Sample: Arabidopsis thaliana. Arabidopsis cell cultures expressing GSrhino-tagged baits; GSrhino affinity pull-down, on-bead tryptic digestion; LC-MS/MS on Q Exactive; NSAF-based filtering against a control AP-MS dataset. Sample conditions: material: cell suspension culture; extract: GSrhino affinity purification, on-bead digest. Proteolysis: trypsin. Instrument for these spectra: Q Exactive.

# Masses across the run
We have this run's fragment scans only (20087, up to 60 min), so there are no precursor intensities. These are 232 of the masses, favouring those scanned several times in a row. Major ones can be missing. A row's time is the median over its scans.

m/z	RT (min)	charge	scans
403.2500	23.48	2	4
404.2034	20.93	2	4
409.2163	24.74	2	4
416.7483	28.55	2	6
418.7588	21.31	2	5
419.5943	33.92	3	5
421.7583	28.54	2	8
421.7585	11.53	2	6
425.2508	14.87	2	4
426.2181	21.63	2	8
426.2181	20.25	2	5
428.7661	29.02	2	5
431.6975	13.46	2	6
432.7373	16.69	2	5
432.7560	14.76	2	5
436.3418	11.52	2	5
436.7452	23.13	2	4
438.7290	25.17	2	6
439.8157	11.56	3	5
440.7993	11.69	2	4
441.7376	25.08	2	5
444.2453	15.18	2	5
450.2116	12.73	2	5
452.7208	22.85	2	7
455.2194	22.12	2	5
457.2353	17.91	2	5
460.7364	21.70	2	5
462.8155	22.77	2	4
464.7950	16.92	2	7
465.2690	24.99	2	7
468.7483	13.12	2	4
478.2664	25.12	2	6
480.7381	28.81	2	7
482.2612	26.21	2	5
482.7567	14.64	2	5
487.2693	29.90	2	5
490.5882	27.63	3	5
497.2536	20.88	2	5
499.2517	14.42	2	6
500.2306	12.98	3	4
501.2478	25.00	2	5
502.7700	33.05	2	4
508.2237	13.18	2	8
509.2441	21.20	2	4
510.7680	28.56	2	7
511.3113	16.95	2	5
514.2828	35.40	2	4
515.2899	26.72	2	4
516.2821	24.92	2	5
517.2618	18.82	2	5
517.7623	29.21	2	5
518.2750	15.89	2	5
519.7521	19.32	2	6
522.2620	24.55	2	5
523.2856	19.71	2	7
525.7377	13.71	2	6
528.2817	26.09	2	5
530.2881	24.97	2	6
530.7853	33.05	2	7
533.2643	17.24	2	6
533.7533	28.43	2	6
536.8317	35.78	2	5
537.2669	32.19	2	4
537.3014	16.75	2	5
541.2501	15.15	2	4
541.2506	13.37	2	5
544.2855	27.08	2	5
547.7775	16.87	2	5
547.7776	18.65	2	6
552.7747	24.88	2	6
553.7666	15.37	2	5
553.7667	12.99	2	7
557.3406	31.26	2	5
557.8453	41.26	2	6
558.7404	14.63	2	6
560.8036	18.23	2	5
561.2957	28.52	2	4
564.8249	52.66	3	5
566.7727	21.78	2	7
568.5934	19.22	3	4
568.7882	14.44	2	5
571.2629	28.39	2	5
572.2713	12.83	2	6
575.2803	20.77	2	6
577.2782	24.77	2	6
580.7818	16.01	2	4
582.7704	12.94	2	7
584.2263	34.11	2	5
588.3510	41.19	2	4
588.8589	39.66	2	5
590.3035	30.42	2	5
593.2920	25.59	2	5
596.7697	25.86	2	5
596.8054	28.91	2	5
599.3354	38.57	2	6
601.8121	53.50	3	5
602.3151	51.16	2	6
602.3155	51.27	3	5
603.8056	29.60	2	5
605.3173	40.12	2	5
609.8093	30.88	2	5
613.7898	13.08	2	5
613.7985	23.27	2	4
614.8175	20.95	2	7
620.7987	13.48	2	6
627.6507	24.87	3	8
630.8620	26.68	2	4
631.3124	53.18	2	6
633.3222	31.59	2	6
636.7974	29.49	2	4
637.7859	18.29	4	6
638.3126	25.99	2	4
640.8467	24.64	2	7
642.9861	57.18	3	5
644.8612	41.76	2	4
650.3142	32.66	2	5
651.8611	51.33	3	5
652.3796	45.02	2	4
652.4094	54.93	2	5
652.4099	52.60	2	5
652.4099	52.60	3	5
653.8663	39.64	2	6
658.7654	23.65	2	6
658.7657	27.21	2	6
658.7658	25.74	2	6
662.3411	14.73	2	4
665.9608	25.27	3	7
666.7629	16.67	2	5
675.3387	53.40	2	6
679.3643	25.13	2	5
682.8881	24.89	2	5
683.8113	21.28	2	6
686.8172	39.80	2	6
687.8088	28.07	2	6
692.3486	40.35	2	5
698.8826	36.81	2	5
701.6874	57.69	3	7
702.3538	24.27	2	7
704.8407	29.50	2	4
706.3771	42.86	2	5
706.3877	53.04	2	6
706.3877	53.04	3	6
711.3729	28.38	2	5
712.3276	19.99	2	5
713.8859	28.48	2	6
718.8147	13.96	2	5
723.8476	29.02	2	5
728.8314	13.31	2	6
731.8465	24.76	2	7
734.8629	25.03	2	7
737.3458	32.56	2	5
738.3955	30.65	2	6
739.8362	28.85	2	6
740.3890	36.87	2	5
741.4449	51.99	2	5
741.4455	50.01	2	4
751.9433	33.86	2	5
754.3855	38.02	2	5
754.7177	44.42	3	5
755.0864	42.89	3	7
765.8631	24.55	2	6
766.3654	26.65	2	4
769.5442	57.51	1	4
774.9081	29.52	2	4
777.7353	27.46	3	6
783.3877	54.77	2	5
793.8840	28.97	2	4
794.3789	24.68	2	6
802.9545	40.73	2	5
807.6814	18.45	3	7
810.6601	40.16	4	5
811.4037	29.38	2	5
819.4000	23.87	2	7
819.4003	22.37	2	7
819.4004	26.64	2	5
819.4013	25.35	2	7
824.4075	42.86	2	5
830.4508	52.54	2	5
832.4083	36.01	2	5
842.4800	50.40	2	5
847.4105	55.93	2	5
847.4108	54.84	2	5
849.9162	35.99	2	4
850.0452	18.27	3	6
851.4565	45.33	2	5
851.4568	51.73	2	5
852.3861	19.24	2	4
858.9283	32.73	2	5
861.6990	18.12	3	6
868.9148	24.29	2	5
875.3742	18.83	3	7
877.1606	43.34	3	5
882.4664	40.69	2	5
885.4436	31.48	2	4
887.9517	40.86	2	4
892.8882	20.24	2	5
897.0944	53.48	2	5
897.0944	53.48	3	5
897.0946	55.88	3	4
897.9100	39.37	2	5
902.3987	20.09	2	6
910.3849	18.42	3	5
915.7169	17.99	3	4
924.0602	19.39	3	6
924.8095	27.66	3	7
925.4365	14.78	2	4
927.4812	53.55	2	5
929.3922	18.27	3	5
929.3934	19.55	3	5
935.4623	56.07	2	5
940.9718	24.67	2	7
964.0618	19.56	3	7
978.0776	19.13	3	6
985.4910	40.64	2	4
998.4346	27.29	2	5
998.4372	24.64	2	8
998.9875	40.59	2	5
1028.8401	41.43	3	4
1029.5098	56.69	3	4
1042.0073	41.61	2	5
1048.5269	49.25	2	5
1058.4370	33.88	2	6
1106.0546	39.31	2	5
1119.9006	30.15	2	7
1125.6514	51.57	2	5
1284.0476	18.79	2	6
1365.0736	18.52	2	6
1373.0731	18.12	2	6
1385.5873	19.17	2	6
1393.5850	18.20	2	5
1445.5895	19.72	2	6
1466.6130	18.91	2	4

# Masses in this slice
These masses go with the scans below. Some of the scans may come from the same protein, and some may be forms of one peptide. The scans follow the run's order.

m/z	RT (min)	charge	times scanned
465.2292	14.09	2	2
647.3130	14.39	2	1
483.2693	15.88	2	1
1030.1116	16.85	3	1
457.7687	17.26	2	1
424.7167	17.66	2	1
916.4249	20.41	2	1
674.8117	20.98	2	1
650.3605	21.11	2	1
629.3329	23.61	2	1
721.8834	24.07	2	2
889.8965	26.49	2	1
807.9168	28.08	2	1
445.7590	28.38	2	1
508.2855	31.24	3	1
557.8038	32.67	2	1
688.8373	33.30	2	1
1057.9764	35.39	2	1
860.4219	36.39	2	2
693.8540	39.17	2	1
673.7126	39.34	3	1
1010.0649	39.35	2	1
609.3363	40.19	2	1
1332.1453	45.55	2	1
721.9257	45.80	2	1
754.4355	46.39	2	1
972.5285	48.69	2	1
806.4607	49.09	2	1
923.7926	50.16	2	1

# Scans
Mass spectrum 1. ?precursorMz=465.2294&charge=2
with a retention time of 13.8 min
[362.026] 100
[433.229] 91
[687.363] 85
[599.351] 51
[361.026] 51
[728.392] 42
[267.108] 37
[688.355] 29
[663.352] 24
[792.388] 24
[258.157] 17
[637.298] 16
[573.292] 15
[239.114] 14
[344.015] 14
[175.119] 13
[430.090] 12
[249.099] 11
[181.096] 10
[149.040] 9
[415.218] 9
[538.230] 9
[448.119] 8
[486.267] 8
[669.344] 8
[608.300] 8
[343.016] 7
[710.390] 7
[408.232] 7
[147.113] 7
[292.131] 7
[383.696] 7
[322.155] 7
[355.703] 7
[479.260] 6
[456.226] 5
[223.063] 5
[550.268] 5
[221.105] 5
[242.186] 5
Candidate sequences:
  HELVEM(ox)R (very high)
Fragment assignments: 175.119 -> y1, 239.114 -> a2, 249.099 -> b2-H2O, 258.157 -> y2-CH4SO, 267.108 -> b2, 322.155 -> y2, 433.229 -> precursor-CH4SO 2+, 456.226 -> precursor-H2O 2+, 479.260 -> b4, 486.267 -> y4-CH4SO, 550.268 -> y4, 599.351 -> y5-CH4SO, 608.300 -> b5, 663.352 -> y5, 728.392 -> y6-CH4SO, 792.388 -> y6

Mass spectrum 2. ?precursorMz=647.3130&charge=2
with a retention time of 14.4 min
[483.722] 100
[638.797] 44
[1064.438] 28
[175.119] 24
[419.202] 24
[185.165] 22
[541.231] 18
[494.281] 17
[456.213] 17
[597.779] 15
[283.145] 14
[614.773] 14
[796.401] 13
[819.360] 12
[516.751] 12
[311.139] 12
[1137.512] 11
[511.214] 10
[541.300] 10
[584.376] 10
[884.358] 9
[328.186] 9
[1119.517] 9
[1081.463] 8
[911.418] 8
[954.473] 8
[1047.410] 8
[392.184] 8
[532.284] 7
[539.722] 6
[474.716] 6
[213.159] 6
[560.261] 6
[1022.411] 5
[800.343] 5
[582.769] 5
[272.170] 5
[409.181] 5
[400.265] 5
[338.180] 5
Candidate sequences:
  VLDENNDYRR (very high)
Fragment assignments: 175.119 -> y1, 185.165 -> a2, 213.159 -> b2, 328.186 -> b3, 419.202 -> y6 2+, 474.716 -> y7-H2O 2+, 483.722 -> y7 2+, 494.281 -> y3, 541.231 -> y8 2+, 560.261 -> b9 2+, 597.779 -> y9 2+, 638.797 -> precursor-NH3 2+, 800.343 -> b7, 1064.438 -> y8-NH3, 1081.463 -> y8, 1119.517 -> b9

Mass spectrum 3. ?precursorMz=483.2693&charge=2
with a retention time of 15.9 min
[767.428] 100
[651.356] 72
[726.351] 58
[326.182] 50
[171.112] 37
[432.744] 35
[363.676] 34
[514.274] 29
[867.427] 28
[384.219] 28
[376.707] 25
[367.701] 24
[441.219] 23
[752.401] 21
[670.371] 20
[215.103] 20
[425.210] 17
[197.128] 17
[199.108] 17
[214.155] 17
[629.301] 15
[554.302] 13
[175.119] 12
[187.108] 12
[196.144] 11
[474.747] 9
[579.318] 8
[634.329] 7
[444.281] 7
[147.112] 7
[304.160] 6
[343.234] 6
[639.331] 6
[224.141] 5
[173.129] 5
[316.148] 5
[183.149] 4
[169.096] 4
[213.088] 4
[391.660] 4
Candidate sequences:
  TPPPETPVK (high)
Fragment assignments: 147.112 -> y1, 171.112 -> a2, 199.108 -> b2, 343.234 -> y3, 384.219 -> y7 2+, 432.744 -> y8 2+, 444.281 -> y4, 670.371 -> y6, 767.428 -> y7

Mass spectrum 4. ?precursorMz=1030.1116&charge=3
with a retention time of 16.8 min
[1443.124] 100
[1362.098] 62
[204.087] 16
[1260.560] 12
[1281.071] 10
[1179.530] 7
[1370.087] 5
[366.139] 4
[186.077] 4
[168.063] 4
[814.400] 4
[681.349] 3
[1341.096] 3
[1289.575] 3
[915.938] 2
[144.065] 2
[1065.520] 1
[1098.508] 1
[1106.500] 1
Candidate sequences: unassigned

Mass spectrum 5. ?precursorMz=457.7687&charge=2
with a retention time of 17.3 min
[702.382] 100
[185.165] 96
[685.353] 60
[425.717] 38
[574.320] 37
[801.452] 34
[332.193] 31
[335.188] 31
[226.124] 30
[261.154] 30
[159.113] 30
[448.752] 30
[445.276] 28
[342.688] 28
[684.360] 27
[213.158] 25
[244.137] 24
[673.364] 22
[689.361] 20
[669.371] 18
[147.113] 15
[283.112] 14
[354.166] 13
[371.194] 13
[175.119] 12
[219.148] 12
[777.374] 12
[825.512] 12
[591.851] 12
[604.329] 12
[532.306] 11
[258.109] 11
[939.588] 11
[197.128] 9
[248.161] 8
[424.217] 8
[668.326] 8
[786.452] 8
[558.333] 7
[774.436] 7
Candidate sequences:
  LVQEIANK (very high)
Fragment assignments: 147.113 -> y1, 185.165 -> a2, 213.158 -> b2, 258.109 -> internal-QE, 261.154 -> y2, 332.193 -> y3, 342.688 -> y6-H2O 2+, 371.194 -> internal-QEI, 445.276 -> y4, 574.320 -> y5, 684.360 -> y6-H2O, 685.353 -> y6-NH3, 702.382 -> y6, 801.452 -> y7

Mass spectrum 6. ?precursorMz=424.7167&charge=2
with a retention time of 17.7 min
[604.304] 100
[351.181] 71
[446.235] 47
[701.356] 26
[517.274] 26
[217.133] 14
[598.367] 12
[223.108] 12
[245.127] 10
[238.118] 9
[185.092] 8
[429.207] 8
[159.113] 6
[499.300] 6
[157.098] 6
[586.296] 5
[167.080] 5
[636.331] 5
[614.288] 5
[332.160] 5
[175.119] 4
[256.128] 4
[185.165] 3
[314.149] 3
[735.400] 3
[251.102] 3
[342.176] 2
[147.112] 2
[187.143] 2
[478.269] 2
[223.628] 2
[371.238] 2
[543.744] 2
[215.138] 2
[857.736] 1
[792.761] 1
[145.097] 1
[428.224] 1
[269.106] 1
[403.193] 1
Candidate sequences:
  FPSAPSSR (very high)
Fragment assignments: 157.098 -> internal-PS-CO, 167.080 -> internal-PS-H2O, 175.119 -> y1, 185.092 -> internal-PS, 217.133 -> a2, 238.118 -> internal-PSA-H2O, 245.127 -> b2, 256.128 -> internal-PSA, 314.149 -> b3-H2O, 332.160 -> b3, 342.176 -> y7-H2O 2+, 351.181 -> y7 2+, 403.193 -> b4, 428.224 -> y4-H2O, 429.207 -> y4-NH3, 446.235 -> y4, 517.274 -> y5, 586.296 -> y6-H2O, 604.304 -> y6, 701.356 -> y7

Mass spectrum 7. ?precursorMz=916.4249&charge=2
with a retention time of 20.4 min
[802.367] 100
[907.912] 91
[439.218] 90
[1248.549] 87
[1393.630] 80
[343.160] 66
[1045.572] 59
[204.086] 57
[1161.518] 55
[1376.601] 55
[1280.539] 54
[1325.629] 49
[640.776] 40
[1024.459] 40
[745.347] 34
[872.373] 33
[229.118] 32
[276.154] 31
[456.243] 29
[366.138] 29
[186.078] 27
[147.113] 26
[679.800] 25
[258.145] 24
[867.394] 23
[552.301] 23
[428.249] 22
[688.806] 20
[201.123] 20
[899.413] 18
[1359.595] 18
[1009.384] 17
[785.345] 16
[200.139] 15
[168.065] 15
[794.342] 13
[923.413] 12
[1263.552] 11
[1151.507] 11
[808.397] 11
Candidate sequences:
  VENLQSHDNNEIYEK (very high)
Fragment assignments: 147.113 -> y1, 201.123 -> a2, 229.118 -> b2, 258.145 -> y2-H2O, 276.154 -> y2, 343.160 -> b3, 428.249 -> a4, 439.218 -> y3, 456.243 -> b4, 552.301 -> y4, 640.776 -> b11 2+, 679.800 -> y11-H2O 2+, 688.806 -> y11 2+, 745.347 -> y12 2+, 802.367 -> y13 2+, 808.397 -> b7, 907.912 -> precursor-NH3 2+, 923.413 -> b8, 1024.459 -> y8, 1151.507 -> b10, 1161.518 -> y9, 1248.549 -> y10, 1280.539 -> b11, 1359.595 -> y11-NH3, 1376.601 -> y11, 1393.630 -> b12

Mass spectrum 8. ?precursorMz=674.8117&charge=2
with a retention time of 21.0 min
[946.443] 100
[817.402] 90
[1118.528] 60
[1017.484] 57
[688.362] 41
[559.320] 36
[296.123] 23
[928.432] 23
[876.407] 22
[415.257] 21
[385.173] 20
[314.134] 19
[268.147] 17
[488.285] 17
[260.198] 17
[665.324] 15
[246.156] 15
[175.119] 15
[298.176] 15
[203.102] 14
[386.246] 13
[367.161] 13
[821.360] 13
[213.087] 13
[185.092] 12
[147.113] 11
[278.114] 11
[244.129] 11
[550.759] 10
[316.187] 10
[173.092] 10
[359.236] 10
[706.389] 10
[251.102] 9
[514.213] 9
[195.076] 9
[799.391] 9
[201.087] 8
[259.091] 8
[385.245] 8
Candidate sequences:
  ETTAEEEAEIAR (very high)
Fragment assignments: 173.092 -> internal-TA, 175.119 -> y1, 201.087 -> internal-AE, 203.102 -> a2, 213.087 -> b2-H2O, 246.156 -> y2, 259.091 -> internal-EE, 314.134 -> b3-H2O, 359.236 -> y3, 385.173 -> b4-H2O, 488.285 -> y4, 514.213 -> b5-H2O, 550.759 -> y10-H2O 2+, 559.320 -> y5, 688.362 -> y6, 799.391 -> y7-H2O, 817.402 -> y7, 928.432 -> y8-H2O, 946.443 -> y8, 1017.484 -> y9, 1118.528 -> y10

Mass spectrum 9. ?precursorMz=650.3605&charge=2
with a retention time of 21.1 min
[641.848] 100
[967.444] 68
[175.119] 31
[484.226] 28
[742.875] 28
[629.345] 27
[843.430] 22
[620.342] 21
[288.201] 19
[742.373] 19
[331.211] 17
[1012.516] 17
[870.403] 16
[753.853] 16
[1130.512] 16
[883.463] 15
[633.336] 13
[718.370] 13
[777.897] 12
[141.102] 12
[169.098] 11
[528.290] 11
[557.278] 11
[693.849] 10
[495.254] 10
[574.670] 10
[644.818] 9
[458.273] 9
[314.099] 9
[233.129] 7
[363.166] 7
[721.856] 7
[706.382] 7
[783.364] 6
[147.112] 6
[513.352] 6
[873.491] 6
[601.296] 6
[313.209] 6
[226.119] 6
Candidate sequences:
  RREDNLVEIR (very high)
Fragment assignments: 175.119 -> y1, 288.201 -> y2, 313.209 -> b2, 557.278 -> b4, 641.848 -> precursor-NH3 2+, 1012.516 -> b8

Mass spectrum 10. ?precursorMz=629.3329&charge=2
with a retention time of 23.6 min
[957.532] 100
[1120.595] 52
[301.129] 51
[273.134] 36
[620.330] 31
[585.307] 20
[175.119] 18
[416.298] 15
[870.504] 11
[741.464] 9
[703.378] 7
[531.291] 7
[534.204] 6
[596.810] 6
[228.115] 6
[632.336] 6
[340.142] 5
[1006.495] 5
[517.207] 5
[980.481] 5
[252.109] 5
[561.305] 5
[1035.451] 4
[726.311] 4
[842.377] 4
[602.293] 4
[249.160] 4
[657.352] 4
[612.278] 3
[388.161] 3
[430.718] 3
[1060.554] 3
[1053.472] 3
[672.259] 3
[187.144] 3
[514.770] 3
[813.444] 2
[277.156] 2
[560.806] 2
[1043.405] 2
Candidate sequences:
  HYSELPDIKR (very high)
Fragment assignments: 175.119 -> y1, 273.134 -> a2, 301.129 -> b2, 388.161 -> b3, 416.298 -> y3, 517.207 -> b4, 560.806 -> y9 2+, 612.278 -> b5-H2O, 620.330 -> precursor-H2O 2+, 741.464 -> y6, 842.377 -> b7, 870.504 -> y7, 957.532 -> y8, 1120.595 -> y9

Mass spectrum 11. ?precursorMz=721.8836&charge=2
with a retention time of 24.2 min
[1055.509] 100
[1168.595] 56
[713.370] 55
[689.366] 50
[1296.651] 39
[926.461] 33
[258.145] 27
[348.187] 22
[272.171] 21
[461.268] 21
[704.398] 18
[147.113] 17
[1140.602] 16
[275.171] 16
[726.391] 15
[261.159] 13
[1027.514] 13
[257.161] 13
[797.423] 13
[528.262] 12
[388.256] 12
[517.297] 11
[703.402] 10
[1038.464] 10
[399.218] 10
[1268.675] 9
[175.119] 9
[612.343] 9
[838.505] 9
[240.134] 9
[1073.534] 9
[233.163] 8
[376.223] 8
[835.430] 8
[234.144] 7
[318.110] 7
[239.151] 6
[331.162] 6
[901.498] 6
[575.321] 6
Candidate sequences:
  RGEVGLNAEEIQK (very high)
Fragment assignments: 147.113 -> y1, 257.161 -> y2-H2O, 258.145 -> y2-NH3, 275.171 -> y2, 388.256 -> y3, 399.218 -> b8 2+, 517.297 -> y4, 528.262 -> b10 2+, 612.343 -> b6, 713.370 -> precursor-NH3 2+, 726.391 -> b7, 797.423 -> b8, 926.461 -> b9, 1027.514 -> a10, 1055.509 -> b10, 1140.602 -> a11, 1168.595 -> b11, 1296.651 -> b12

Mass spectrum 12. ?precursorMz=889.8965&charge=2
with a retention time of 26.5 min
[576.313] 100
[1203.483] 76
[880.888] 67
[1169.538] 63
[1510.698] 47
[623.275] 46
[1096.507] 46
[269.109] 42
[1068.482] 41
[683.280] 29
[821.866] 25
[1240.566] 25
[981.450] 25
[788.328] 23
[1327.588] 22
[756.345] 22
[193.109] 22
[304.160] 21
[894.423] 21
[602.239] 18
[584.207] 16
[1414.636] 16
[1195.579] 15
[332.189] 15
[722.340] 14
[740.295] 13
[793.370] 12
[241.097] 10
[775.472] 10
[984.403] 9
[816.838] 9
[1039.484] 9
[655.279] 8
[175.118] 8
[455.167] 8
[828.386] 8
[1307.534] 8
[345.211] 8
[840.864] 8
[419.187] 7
Candidate sequences:
  HMGEEVGPNHDPFGAGK (very high)
Fragment assignments: 269.109 -> b2, 332.189 -> y4, 419.187 -> b8 2+, 455.167 -> b4, 576.313 -> y6, 584.207 -> b5, 602.239 -> b11 2+, 655.279 -> a6, 683.280 -> b6, 740.295 -> b7, 788.328 -> b15 2+, 816.838 -> b16 2+, 828.386 -> y8, 880.888 -> precursor-H2O 2+, 1039.484 -> y10, 1096.507 -> y11, 1195.579 -> y12, 1203.483 -> b11, 1510.698 -> y15

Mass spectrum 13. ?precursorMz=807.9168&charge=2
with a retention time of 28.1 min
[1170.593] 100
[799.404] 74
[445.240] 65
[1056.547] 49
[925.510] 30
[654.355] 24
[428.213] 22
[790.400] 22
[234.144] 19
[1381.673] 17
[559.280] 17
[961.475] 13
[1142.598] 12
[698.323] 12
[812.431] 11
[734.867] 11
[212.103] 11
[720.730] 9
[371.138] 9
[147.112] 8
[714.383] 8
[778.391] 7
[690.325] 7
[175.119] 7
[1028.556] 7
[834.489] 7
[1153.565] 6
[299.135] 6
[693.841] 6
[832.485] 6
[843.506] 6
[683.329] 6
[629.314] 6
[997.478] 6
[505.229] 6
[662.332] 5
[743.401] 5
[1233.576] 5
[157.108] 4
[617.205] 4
Candidate sequences:
  RPITADSALMNPNSK (very high)
Fragment assignments: 147.112 -> y1, 212.103 -> internal-NP, 234.144 -> y2, 299.135 -> internal-PNS, 428.213 -> y4-NH3, 445.240 -> y4, 559.280 -> y5, 654.355 -> b6, 690.325 -> y6, 734.867 -> b14 2+, 799.404 -> precursor-NH3 2+, 812.431 -> b8, 925.510 -> b9, 961.475 -> y9, 1028.556 -> a10, 1056.547 -> b10, 1142.598 -> a11, 1153.565 -> b11-NH3, 1170.593 -> b11, 1381.673 -> b13

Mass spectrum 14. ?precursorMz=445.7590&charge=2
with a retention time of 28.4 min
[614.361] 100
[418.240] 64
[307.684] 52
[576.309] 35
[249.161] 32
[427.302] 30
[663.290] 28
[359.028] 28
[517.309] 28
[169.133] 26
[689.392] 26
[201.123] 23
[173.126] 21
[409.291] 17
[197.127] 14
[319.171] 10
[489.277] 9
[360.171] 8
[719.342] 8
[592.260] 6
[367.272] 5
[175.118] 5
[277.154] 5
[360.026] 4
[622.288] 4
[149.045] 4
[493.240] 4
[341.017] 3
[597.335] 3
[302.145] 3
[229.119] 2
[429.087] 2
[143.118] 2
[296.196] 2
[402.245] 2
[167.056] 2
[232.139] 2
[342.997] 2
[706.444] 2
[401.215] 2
Candidate sequences:
  YLPVVSGR (very high)
Fragment assignments: 169.133 -> internal-PV-CO, 175.118 -> y1, 197.127 -> internal-PV, 232.139 -> y2, 249.161 -> a2, 277.154 -> b2, 296.196 -> internal-PVV, 302.145 -> y3-NH3, 307.684 -> y6 2+, 319.171 -> y3, 401.215 -> y4-NH3, 418.240 -> y4, 517.309 -> y5, 597.335 -> y6-NH3, 614.361 -> y6

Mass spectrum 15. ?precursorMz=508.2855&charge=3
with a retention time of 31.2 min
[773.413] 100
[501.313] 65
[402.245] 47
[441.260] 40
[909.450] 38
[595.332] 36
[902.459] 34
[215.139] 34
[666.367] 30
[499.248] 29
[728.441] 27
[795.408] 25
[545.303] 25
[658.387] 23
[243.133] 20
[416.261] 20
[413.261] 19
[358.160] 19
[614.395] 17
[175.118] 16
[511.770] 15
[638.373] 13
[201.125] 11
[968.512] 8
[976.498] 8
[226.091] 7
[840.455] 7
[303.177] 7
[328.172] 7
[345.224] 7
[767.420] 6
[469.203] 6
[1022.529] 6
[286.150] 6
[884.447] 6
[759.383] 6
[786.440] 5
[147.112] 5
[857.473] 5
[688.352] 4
Candidate sequences:
  RGNLPGAENLVVQR (very high)
Fragment assignments: 175.118 -> y1, 286.150 -> y2-NH3, 303.177 -> y2, 328.172 -> b3, 402.245 -> y3, 413.261 -> a4, 441.260 -> b4, 469.203 -> internal-PGAEN, 501.313 -> y4, 511.770 -> b10 2+, 595.332 -> b6, 614.395 -> y5, 638.373 -> a7, 666.367 -> b7, 728.441 -> y6, 795.408 -> b8, 840.455 -> y7-NH3, 857.473 -> y7, 909.450 -> b9, 968.512 -> y9-NH3, 1022.529 -> b10

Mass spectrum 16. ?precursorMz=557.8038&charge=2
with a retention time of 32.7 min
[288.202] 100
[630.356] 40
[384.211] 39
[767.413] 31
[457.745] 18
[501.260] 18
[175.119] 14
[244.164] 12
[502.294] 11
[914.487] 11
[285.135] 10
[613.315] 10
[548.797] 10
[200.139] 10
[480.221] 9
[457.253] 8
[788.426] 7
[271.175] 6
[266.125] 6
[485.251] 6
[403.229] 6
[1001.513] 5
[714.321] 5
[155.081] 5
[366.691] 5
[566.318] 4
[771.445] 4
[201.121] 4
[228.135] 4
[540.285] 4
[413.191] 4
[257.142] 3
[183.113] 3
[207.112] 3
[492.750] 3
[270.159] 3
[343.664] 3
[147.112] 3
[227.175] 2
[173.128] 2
Candidate sequences:
  LSFHQVDLR (very high)
Fragment assignments: 173.128 -> a2, 175.119 -> y1, 183.113 -> b2-H2O, 200.139 -> internal-QV-CO, 201.121 -> b2, 228.135 -> internal-QV, 266.125 -> internal-HQ, 271.175 -> y2-NH3, 285.135 -> internal-FH, 288.202 -> y2, 384.211 -> y6 2+, 403.229 -> y3, 413.191 -> internal-FHQ, 457.253 -> a4, 457.745 -> y7 2+, 480.221 -> internal-HQVD, 485.251 -> b4, 492.750 -> y8-NH3 2+, 501.260 -> y8 2+, 502.294 -> y4, 548.797 -> precursor-H2O 2+, 613.315 -> b5, 630.356 -> y5, 767.413 -> y6, 914.487 -> y7, 1001.513 -> y8

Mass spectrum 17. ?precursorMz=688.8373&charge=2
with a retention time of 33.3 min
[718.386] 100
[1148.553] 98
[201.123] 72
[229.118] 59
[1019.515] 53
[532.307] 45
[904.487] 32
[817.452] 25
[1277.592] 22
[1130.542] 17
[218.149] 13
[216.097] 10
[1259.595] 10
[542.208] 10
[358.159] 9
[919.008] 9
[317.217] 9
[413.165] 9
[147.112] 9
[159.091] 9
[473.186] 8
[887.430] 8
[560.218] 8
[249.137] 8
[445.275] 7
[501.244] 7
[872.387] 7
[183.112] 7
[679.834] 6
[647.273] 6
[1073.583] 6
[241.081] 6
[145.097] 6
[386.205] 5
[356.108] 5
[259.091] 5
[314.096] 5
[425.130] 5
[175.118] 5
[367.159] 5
Candidate sequences:
  VEEDSVWSQVAK (very high)
Fragment assignments: 147.112 -> y1, 159.091 -> imm W, 201.123 -> a2, 216.097 -> internal-SQ, 218.149 -> y2, 229.118 -> b2, 241.081 -> internal-EE-H2O, 259.091 -> internal-EE, 317.217 -> y3, 358.159 -> b3, 386.205 -> internal-SQVA, 445.275 -> y4, 473.186 -> b4, 501.244 -> internal-VWSQ, 532.307 -> y5, 542.208 -> b5-H2O, 560.218 -> b5, 679.834 -> precursor-H2O 2+, 718.386 -> y6, 817.452 -> y7, 904.487 -> y8, 1019.515 -> y9, 1130.542 -> y10-H2O, 1148.553 -> y10, 1259.595 -> y11-H2O, 1277.592 -> y11

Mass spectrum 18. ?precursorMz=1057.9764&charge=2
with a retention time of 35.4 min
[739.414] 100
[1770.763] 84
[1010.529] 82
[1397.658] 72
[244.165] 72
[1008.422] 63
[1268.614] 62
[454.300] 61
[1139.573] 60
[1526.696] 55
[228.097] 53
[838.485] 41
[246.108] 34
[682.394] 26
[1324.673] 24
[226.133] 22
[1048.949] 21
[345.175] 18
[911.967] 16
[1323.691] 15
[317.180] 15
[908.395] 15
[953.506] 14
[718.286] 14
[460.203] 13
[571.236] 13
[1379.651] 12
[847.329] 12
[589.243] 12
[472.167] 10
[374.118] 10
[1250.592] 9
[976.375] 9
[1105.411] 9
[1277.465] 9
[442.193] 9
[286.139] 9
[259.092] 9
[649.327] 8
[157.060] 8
Candidate sequences:
  SSAVDEEEEEGDVGPMPLPK (very high)
Fragment assignments: 157.060 -> b2-H2O, 228.097 -> b3-H2O, 244.165 -> y2, 246.108 -> b3, 259.092 -> internal-EE, 286.139 -> internal-AVD, 317.180 -> a4, 345.175 -> b4, 374.118 -> internal-DEE, 442.193 -> b5-H2O, 454.300 -> y4, 460.203 -> b5, 571.236 -> b6-H2O, 589.243 -> b6, 682.394 -> y6, 718.286 -> b7, 739.414 -> y7, 838.485 -> y8, 847.329 -> b8, 953.506 -> y9, 976.375 -> b9, 1010.529 -> y10, 1105.411 -> b10, 1139.573 -> y11, 1250.592 -> y12-H2O, 1268.614 -> y12, 1277.465 -> b12, 1379.651 -> y13-H2O, 1397.658 -> y13, 1526.696 -> y14, 1770.763 -> y16

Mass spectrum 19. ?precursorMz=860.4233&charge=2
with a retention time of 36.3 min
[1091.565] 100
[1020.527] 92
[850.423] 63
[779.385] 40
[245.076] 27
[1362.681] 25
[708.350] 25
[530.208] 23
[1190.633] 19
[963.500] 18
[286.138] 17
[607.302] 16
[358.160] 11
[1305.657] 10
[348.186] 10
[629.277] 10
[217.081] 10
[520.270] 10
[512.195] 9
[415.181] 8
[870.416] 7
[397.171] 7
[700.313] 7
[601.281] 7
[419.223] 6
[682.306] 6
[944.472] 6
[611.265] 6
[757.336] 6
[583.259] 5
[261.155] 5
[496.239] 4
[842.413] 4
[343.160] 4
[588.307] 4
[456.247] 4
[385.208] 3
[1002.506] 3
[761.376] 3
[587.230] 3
Candidate sequences:
  DELGDVAGLAATSTASGGK (very high)
Fragment assignments: 217.081 -> a2, 245.076 -> b2, 261.155 -> y3, 286.138 -> internal-LGD, 343.160 -> internal-GDVA, 348.186 -> y4, 358.160 -> b3, 385.208 -> internal-LGDV, 397.171 -> b4-H2O, 415.181 -> b4, 419.223 -> y5, 512.195 -> b5-H2O, 520.270 -> y6, 530.208 -> b5, 601.281 -> a6, 607.302 -> y7, 611.265 -> b6-H2O, 629.277 -> b6, 682.306 -> b7-H2O, 700.313 -> b7, 708.350 -> y8, 757.336 -> b8, 761.376 -> y9-H2O, 779.385 -> y9, 850.423 -> y10, 870.416 -> b9, 963.500 -> y11, 1020.527 -> y12, 1091.565 -> y13, 1190.633 -> y14, 1305.657 -> y15, 1362.681 -> y16

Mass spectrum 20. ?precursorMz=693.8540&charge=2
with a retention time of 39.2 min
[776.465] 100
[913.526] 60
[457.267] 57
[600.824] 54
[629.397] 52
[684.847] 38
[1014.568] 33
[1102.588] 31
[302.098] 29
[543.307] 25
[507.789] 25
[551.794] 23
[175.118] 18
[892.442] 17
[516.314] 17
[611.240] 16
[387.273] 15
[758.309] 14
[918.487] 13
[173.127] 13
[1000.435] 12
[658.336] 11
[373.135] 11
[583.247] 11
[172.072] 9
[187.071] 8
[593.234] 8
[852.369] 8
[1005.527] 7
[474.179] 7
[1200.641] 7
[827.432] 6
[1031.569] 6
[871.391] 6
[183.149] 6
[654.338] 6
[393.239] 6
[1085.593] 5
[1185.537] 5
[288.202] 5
Candidate sequences:
  ADDATHFLEVIR (very high)
Fragment assignments: 175.118 -> y1, 187.071 -> b2, 288.202 -> y2, 302.098 -> b3, 373.135 -> b4, 387.273 -> y3, 457.267 -> y7 2+, 474.179 -> b5, 507.789 -> y8 2+, 516.314 -> y4, 543.307 -> y9 2+, 583.247 -> a6, 593.234 -> b6-H2O, 600.824 -> y10 2+, 611.240 -> b6, 629.397 -> y5, 658.336 -> y11 2+, 684.847 -> precursor-H2O 2+, 758.309 -> b7, 776.465 -> y6, 871.391 -> b8, 913.526 -> y7, 1000.435 -> b9, 1014.568 -> y8, 1200.641 -> y10

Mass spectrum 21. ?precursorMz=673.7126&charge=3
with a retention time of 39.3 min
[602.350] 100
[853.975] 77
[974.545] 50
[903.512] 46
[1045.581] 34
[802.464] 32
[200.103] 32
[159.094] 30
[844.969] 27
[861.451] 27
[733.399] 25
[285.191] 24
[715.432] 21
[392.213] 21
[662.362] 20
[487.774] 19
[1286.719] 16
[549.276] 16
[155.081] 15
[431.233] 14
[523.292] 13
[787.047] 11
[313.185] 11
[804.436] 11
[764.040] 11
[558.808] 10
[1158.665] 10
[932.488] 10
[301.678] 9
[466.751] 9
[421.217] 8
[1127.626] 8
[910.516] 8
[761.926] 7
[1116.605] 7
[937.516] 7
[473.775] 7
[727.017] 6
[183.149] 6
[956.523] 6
Candidate sequences:
  AGALPSHVQLAATSLPISGTK (very high)
Fragment assignments: 200.103 -> b3, 285.191 -> a4, 301.678 -> y6 2+, 313.185 -> b4, 392.213 -> y4, 421.217 -> internal-PSHV, 431.233 -> b9 2+, 487.774 -> b10 2+, 523.292 -> b11 2+, 549.276 -> internal-PSHVQ, 558.808 -> b12 2+, 602.350 -> y6, 662.362 -> internal-PSHVQL, 715.432 -> y7, 733.399 -> b8, 761.926 -> y15 2+, 802.464 -> y8, 844.969 -> y17-H2O 2+, 853.975 -> y17 2+, 861.451 -> b9, 903.512 -> y9, 910.516 -> y18 2+, 937.516 -> y19-NH3 2+, 956.523 -> b10-H2O, 974.545 -> b10, 1045.581 -> b11, 1116.605 -> b12, 1158.665 -> y12, 1286.719 -> y13

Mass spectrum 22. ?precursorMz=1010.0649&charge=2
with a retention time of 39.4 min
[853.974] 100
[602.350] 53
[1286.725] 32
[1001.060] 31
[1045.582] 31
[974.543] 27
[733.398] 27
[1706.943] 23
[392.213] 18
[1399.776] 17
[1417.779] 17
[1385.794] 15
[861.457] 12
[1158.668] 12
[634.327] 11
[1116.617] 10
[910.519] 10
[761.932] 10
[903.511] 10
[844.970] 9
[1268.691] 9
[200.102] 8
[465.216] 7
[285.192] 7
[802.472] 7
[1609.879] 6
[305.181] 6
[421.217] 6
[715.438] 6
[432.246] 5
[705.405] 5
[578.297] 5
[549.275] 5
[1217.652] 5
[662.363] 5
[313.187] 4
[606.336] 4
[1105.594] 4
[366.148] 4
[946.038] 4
The same neutral mass as scan 21, at another charge and at about the same time. Recurring here: scan 21's y7, y8, y9, y12, y13, y15 2+, y17 2+ and y18 2+.
Candidate sequences:
  AGALPSHVQLAATSLPISGTK (very high)
Fragment assignments: 200.102 -> b3, 285.192 -> a4, 305.181 -> y3, 313.187 -> b4, 392.213 -> y4, 421.217 -> internal-PSHV, 549.275 -> internal-PSHVQ, 602.350 -> y6, 606.336 -> a7, 634.327 -> b7, 662.363 -> internal-PSHVQL, 705.405 -> a8, 715.438 -> y7, 733.398 -> b8, 761.932 -> y15 2+, 802.472 -> y8, 844.970 -> y17-H2O 2+, 853.974 -> y17 2+, 861.457 -> b9, 903.511 -> y9, 910.519 -> y18 2+, 946.038 -> y19 2+, 974.543 -> b10, 1001.060 -> precursor-H2O 2+, 1045.582 -> b11, 1116.617 -> b12, 1158.668 -> y12, 1217.652 -> b13, 1286.725 -> y13, 1385.794 -> y14, 1399.776 -> b15-H2O, 1417.779 -> b15, 1609.879 -> y16, 1706.943 -> y17

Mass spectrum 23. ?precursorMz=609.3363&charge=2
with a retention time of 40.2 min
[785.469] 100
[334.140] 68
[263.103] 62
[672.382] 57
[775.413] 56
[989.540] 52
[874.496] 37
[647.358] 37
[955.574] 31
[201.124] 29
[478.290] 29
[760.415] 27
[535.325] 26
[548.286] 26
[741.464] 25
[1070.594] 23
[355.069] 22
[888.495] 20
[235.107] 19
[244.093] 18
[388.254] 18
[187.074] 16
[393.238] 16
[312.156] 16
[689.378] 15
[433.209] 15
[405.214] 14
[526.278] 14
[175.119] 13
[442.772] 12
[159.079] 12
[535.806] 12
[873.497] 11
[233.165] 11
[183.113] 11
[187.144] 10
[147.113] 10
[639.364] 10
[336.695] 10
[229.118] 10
Candidate sequences:
  FDAVIHFAGLK (very high)
Fragment assignments: 147.113 -> y1, 187.074 -> internal-DA, 235.107 -> a2, 263.103 -> b2, 334.140 -> b3, 336.695 -> y6 2+, 388.254 -> y4, 393.238 -> y7 2+, 405.214 -> a4, 433.209 -> b4, 442.772 -> y8 2+, 478.290 -> y9 2+, 535.325 -> y5, 535.806 -> y10 2+, 672.382 -> y6, 785.469 -> y7, 955.574 -> y9, 1070.594 -> y10

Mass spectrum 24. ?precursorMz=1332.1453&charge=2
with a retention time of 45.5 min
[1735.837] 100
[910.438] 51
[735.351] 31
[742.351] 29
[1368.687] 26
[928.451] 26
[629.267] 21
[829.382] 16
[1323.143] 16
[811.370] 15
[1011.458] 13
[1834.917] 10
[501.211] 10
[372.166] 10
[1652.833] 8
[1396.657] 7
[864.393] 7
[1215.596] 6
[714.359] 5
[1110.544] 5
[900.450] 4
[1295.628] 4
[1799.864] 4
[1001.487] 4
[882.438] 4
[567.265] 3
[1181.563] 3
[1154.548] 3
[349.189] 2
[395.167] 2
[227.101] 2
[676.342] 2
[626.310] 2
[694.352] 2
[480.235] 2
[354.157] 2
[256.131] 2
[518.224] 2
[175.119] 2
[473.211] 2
Candidate sequences:
  AYHEQLSVPEITNAVFEPASMMAK (very high)
Fragment assignments: 227.101 -> internal-PE, 256.131 -> internal-PAS, 349.189 -> y3, 354.157 -> b3-H2O, 372.166 -> b3, 395.167 -> internal-HEQ, 473.211 -> a4, 480.235 -> y4, 501.211 -> b4, 567.265 -> y5, 626.310 -> internal-PEITNA, 629.267 -> b5, 714.359 -> a6, 735.351 -> y7, 742.351 -> b6, 811.370 -> b7-H2O, 829.382 -> b7, 864.393 -> y8, 900.450 -> b16 2+, 910.438 -> b8-H2O, 928.451 -> b8, 1011.458 -> y9, 1110.544 -> y10, 1154.548 -> b10, 1181.563 -> y11, 1295.628 -> y12, 1323.143 -> precursor-H2O 2+, 1368.687 -> b12, 1396.657 -> y13, 1652.833 -> b15, 1735.837 -> y16, 1834.917 -> y17

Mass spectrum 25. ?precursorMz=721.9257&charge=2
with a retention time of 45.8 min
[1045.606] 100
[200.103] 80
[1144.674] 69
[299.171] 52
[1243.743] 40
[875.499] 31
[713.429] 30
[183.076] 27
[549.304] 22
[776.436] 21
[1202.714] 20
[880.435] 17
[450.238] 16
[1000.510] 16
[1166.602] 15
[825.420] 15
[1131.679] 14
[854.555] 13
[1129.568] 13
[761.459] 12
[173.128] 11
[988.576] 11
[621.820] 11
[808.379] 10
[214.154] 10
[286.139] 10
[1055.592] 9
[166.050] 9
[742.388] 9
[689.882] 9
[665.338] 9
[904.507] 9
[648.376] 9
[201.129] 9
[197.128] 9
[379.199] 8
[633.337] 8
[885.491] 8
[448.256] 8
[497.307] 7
Candidate sequences:
  AQVVGLVNLVATMK (very high)
Fragment assignments: 183.076 -> b2-NH3, 200.103 -> b2, 299.171 -> b3, 379.199 -> y3, 450.238 -> y4, 549.304 -> y5, 776.436 -> y7, 875.499 -> y8, 988.576 -> y9, 1045.606 -> y10, 1144.674 -> y11, 1243.743 -> y12

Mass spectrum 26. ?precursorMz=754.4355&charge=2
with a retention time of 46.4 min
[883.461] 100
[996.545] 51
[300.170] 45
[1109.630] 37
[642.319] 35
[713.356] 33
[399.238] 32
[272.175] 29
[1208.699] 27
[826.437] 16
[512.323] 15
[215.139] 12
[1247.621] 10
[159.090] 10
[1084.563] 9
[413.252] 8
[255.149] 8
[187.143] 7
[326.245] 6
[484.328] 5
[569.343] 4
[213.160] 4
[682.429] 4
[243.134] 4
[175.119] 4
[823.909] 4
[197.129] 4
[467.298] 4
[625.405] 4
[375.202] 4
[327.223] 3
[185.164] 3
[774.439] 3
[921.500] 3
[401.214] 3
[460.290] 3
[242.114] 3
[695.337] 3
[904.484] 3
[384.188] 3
Candidate sequences:
  WLVLIGIAPGSPER (very high)
Fragment assignments: 159.090 -> imm W, 175.119 -> y1, 185.164 -> internal-LV-CO, 213.160 -> internal-LV, 242.114 -> internal-PGS, 272.175 -> a2, 300.170 -> b2, 326.245 -> internal-LVL, 384.188 -> y3-NH3, 399.238 -> b3, 401.214 -> y3, 484.328 -> a4, 512.323 -> b4, 625.405 -> b5, 642.319 -> y6, 682.429 -> b6, 713.356 -> y7, 826.437 -> y8, 883.461 -> y9, 996.545 -> y10, 1109.630 -> y11, 1208.699 -> y12
Another precursor seems to contribute: ELASTINDGLYYFEQELKK, charge 3, m/z 754.38; its peaks: 243.134 -> b2, 774.439 -> y6, 921.500 -> y7, 1084.563 -> y8, 1247.621 -> y9

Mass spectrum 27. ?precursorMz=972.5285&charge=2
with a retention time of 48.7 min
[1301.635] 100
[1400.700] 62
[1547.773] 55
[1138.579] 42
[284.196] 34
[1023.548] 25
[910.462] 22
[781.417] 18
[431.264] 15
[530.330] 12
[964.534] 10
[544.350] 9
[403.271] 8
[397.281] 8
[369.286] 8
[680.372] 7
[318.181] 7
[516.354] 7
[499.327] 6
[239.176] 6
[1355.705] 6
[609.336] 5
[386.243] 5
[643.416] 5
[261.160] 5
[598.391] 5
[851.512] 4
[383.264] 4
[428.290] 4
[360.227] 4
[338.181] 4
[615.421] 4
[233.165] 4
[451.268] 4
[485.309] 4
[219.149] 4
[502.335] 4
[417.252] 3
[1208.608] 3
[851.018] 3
Candidate sequences:
  LGLLFVYDLETASAIYR (very high)
Fragment assignments: 233.165 -> internal-LF-CO, 261.160 -> internal-LF, 284.196 -> b3, 338.181 -> y2, 360.227 -> internal-LFV, 369.286 -> a4, 397.281 -> b4, 431.264 -> internal-GLLF, 451.268 -> y3, 516.354 -> a5, 544.350 -> b5, 609.336 -> y5, 615.421 -> a6, 643.416 -> b6, 680.372 -> y6, 781.417 -> y7, 910.462 -> y8, 1023.548 -> y9, 1138.579 -> y10, 1301.635 -> y11, 1400.700 -> y12, 1547.773 -> y13

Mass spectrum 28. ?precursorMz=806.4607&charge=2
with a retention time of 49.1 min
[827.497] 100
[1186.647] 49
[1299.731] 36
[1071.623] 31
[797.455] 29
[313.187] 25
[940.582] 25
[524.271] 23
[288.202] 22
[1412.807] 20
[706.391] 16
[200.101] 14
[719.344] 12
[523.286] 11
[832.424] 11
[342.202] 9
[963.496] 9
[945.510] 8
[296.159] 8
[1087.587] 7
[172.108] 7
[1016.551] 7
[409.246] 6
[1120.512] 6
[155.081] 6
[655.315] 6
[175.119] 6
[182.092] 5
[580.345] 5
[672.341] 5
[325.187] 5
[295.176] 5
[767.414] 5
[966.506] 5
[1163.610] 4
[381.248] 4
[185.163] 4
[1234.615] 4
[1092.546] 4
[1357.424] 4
Candidate sequences:
  QALLDMLPILTDLR (very high)
Fragment assignments: 172.108 -> a2, 175.119 -> y1, 182.092 -> b2-H2O, 200.101 -> b2, 288.202 -> y2, 295.176 -> b3-H2O, 296.159 -> b3-NH3, 313.187 -> b3, 342.202 -> internal-LLD, 409.246 -> b4-NH3, 523.286 -> b5-H2O, 524.271 -> b5-NH3, 655.315 -> b6-NH3, 672.341 -> b6, 767.414 -> b7-H2O, 797.455 -> precursor-H2O 2+, 827.497 -> y7, 940.582 -> y8, 1071.623 -> y9, 1186.647 -> y10, 1299.731 -> y11, 1412.807 -> y12

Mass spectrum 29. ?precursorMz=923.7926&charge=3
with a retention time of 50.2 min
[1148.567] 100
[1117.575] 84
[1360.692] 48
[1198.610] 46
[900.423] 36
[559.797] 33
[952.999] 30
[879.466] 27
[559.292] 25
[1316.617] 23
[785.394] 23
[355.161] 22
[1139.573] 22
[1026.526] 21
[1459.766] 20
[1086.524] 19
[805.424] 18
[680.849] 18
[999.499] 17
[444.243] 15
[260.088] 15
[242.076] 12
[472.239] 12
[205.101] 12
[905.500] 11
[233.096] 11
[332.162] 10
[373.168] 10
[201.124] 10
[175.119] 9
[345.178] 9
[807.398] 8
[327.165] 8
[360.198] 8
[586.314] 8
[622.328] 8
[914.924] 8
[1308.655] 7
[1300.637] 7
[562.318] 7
Candidate sequences:
  N(deam)GSLVEDFFGQLVGSVPDLTEHLHR isolated at M+2 (high)
Fragment assignments: 175.119 -> y1, 201.124 -> internal-SL, 242.076 -> b3-H2O, 260.088 -> b3, 345.178 -> a4, 355.161 -> b4-H2O, 373.168 -> b4, 444.243 -> y7-H2O 2+, 472.239 -> b5, 559.292 -> y9 2+, 559.797 -> y9 2+ iso1, 562.318 -> y4, 680.849 -> y12 2+, 879.466 -> y16 2+, 905.500 -> y7, 952.999 -> y17 2+, 1026.526 -> y18 2+, 1117.575 -> y9, 1139.573 -> y20-H2O 2+, 1148.567 -> y20 2+, 1198.610 -> y10-H2O, 1360.692 -> y12, 1459.766 -> y13

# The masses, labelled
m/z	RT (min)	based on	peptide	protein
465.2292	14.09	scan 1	HELVEM(ox)R	CHC2 (or a close relative)
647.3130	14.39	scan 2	VLDENNDYRR	CHC2
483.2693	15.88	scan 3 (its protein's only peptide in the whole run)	TPPPETPVK	WRKY57 (rests on one peptide)
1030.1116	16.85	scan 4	unlabelled	-
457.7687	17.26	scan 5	LVQEIANK	At2g37990
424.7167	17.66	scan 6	FPSAPSSR	At2g37990
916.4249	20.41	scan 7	VENLQSHDNNEIYEK	IMPA4
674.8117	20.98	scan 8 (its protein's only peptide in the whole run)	ETTAEEEAEIAR	Large ribosomal subunit protein uL22c (A0A5S9WL59) (rests on one peptide)
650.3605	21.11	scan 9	RREDNLVEIR	IMPA4 (or a close relative)
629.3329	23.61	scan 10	HYSELPDIKR	CHC2 (or a close relative)
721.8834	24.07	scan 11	RGEVGLNAEEIQK	MAS2
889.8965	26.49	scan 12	HMGEEVGPNHDPFGAGK	MAS2
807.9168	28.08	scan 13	RPITADSALMNPNSK	CHC2
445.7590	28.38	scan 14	YLPVVSGR	At2g37990
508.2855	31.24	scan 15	RGNLPGAENLVVQR	CHC2 (or a close relative)
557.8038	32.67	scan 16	LSFHQVDLR	UGE5 (or a close relative)
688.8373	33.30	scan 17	VEEDSVWSQVAK	CHC2
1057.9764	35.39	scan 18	SSAVDEEEEEGDVGPMPLPK	MAS2
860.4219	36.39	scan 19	DELGDVAGLAATSTASGGK	At2g37990
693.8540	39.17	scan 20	ADDATHFLEVIR	CHC2
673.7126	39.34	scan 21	AGALPSHVQLAATSLPISGTK	At2g37990
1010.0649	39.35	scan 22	AGALPSHVQLAATSLPISGTK	At2g37990
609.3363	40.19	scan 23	FDAVIHFAGLK	UGE5 (or a close relative)
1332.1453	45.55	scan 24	AYHEQLSVPEITNAVFEPASMMAK	TUBA5
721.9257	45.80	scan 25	AQVVGLVNLVATMK	Syndetin (A0A178VVF6)
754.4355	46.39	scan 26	WLVLIGIAPGSPER	CHC2 (or a close relative)
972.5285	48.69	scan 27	LGLLFVYDLETASAIYR	CHC2 (or a close relative)
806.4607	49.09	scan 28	QALLDMLPILTDLR	Syndetin (A0A178VVF6)
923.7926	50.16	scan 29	N(deam)GSLVEDFFGQLVGSVPDLTEHLHR isolated at M+2	Syndetin (A0A178VVF6)

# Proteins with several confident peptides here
- Scans 1, 2, 10, 13, 15, 17, 20, 26 and 27: 9 peptides of Clathrin heavy chain 2 (CHC2, Q0WLB5). These scans cover residues 64-78, 170-183, 292-308, 367-380, 643-652, 973-982, 1116-1127, 1145-1156 and 1516-1522 of its 1703 residues. 5 of the peptides could also come from a close relative.
- Scans 5, 6, 14, 19, 21 and 22: 5 peptides of Ribosome biogenesis regulatory protein homolog (At2g37990, Q9SH88). These scans cover residues 27-34, 48-55, 179-199, 208-226 and 246-253 of its 318 residues.
- Scans 7 and 9: 2 peptides of Importin subunit alpha-4 (IMPA4, O80480). These scans cover residues 28-37 and 478-492 of its 538 residues. 1 of the peptides could also come from a close relative.
- Scans 11, 12 and 18: 3 peptides of AT4g02720/T10P11_1 (MAS2, Q8S9I4). These scans cover residues 275-294, 326-338 and 400-416 of its 422 residues.
- Scans 16 and 23: 2 peptides of UDP-glucose 4-epimerase 5 (UGE5, Q9SN58). These scans cover residues 58-66 and 80-90 of its 351 residues. Each could also come from a close relative.
- Scans 25, 28 and 29: 3 peptides of Syndetin (At2g27900, A0A178VVF6). These scans cover residues 242-255, 924-948 and 1092-1105 of its 1124 residues.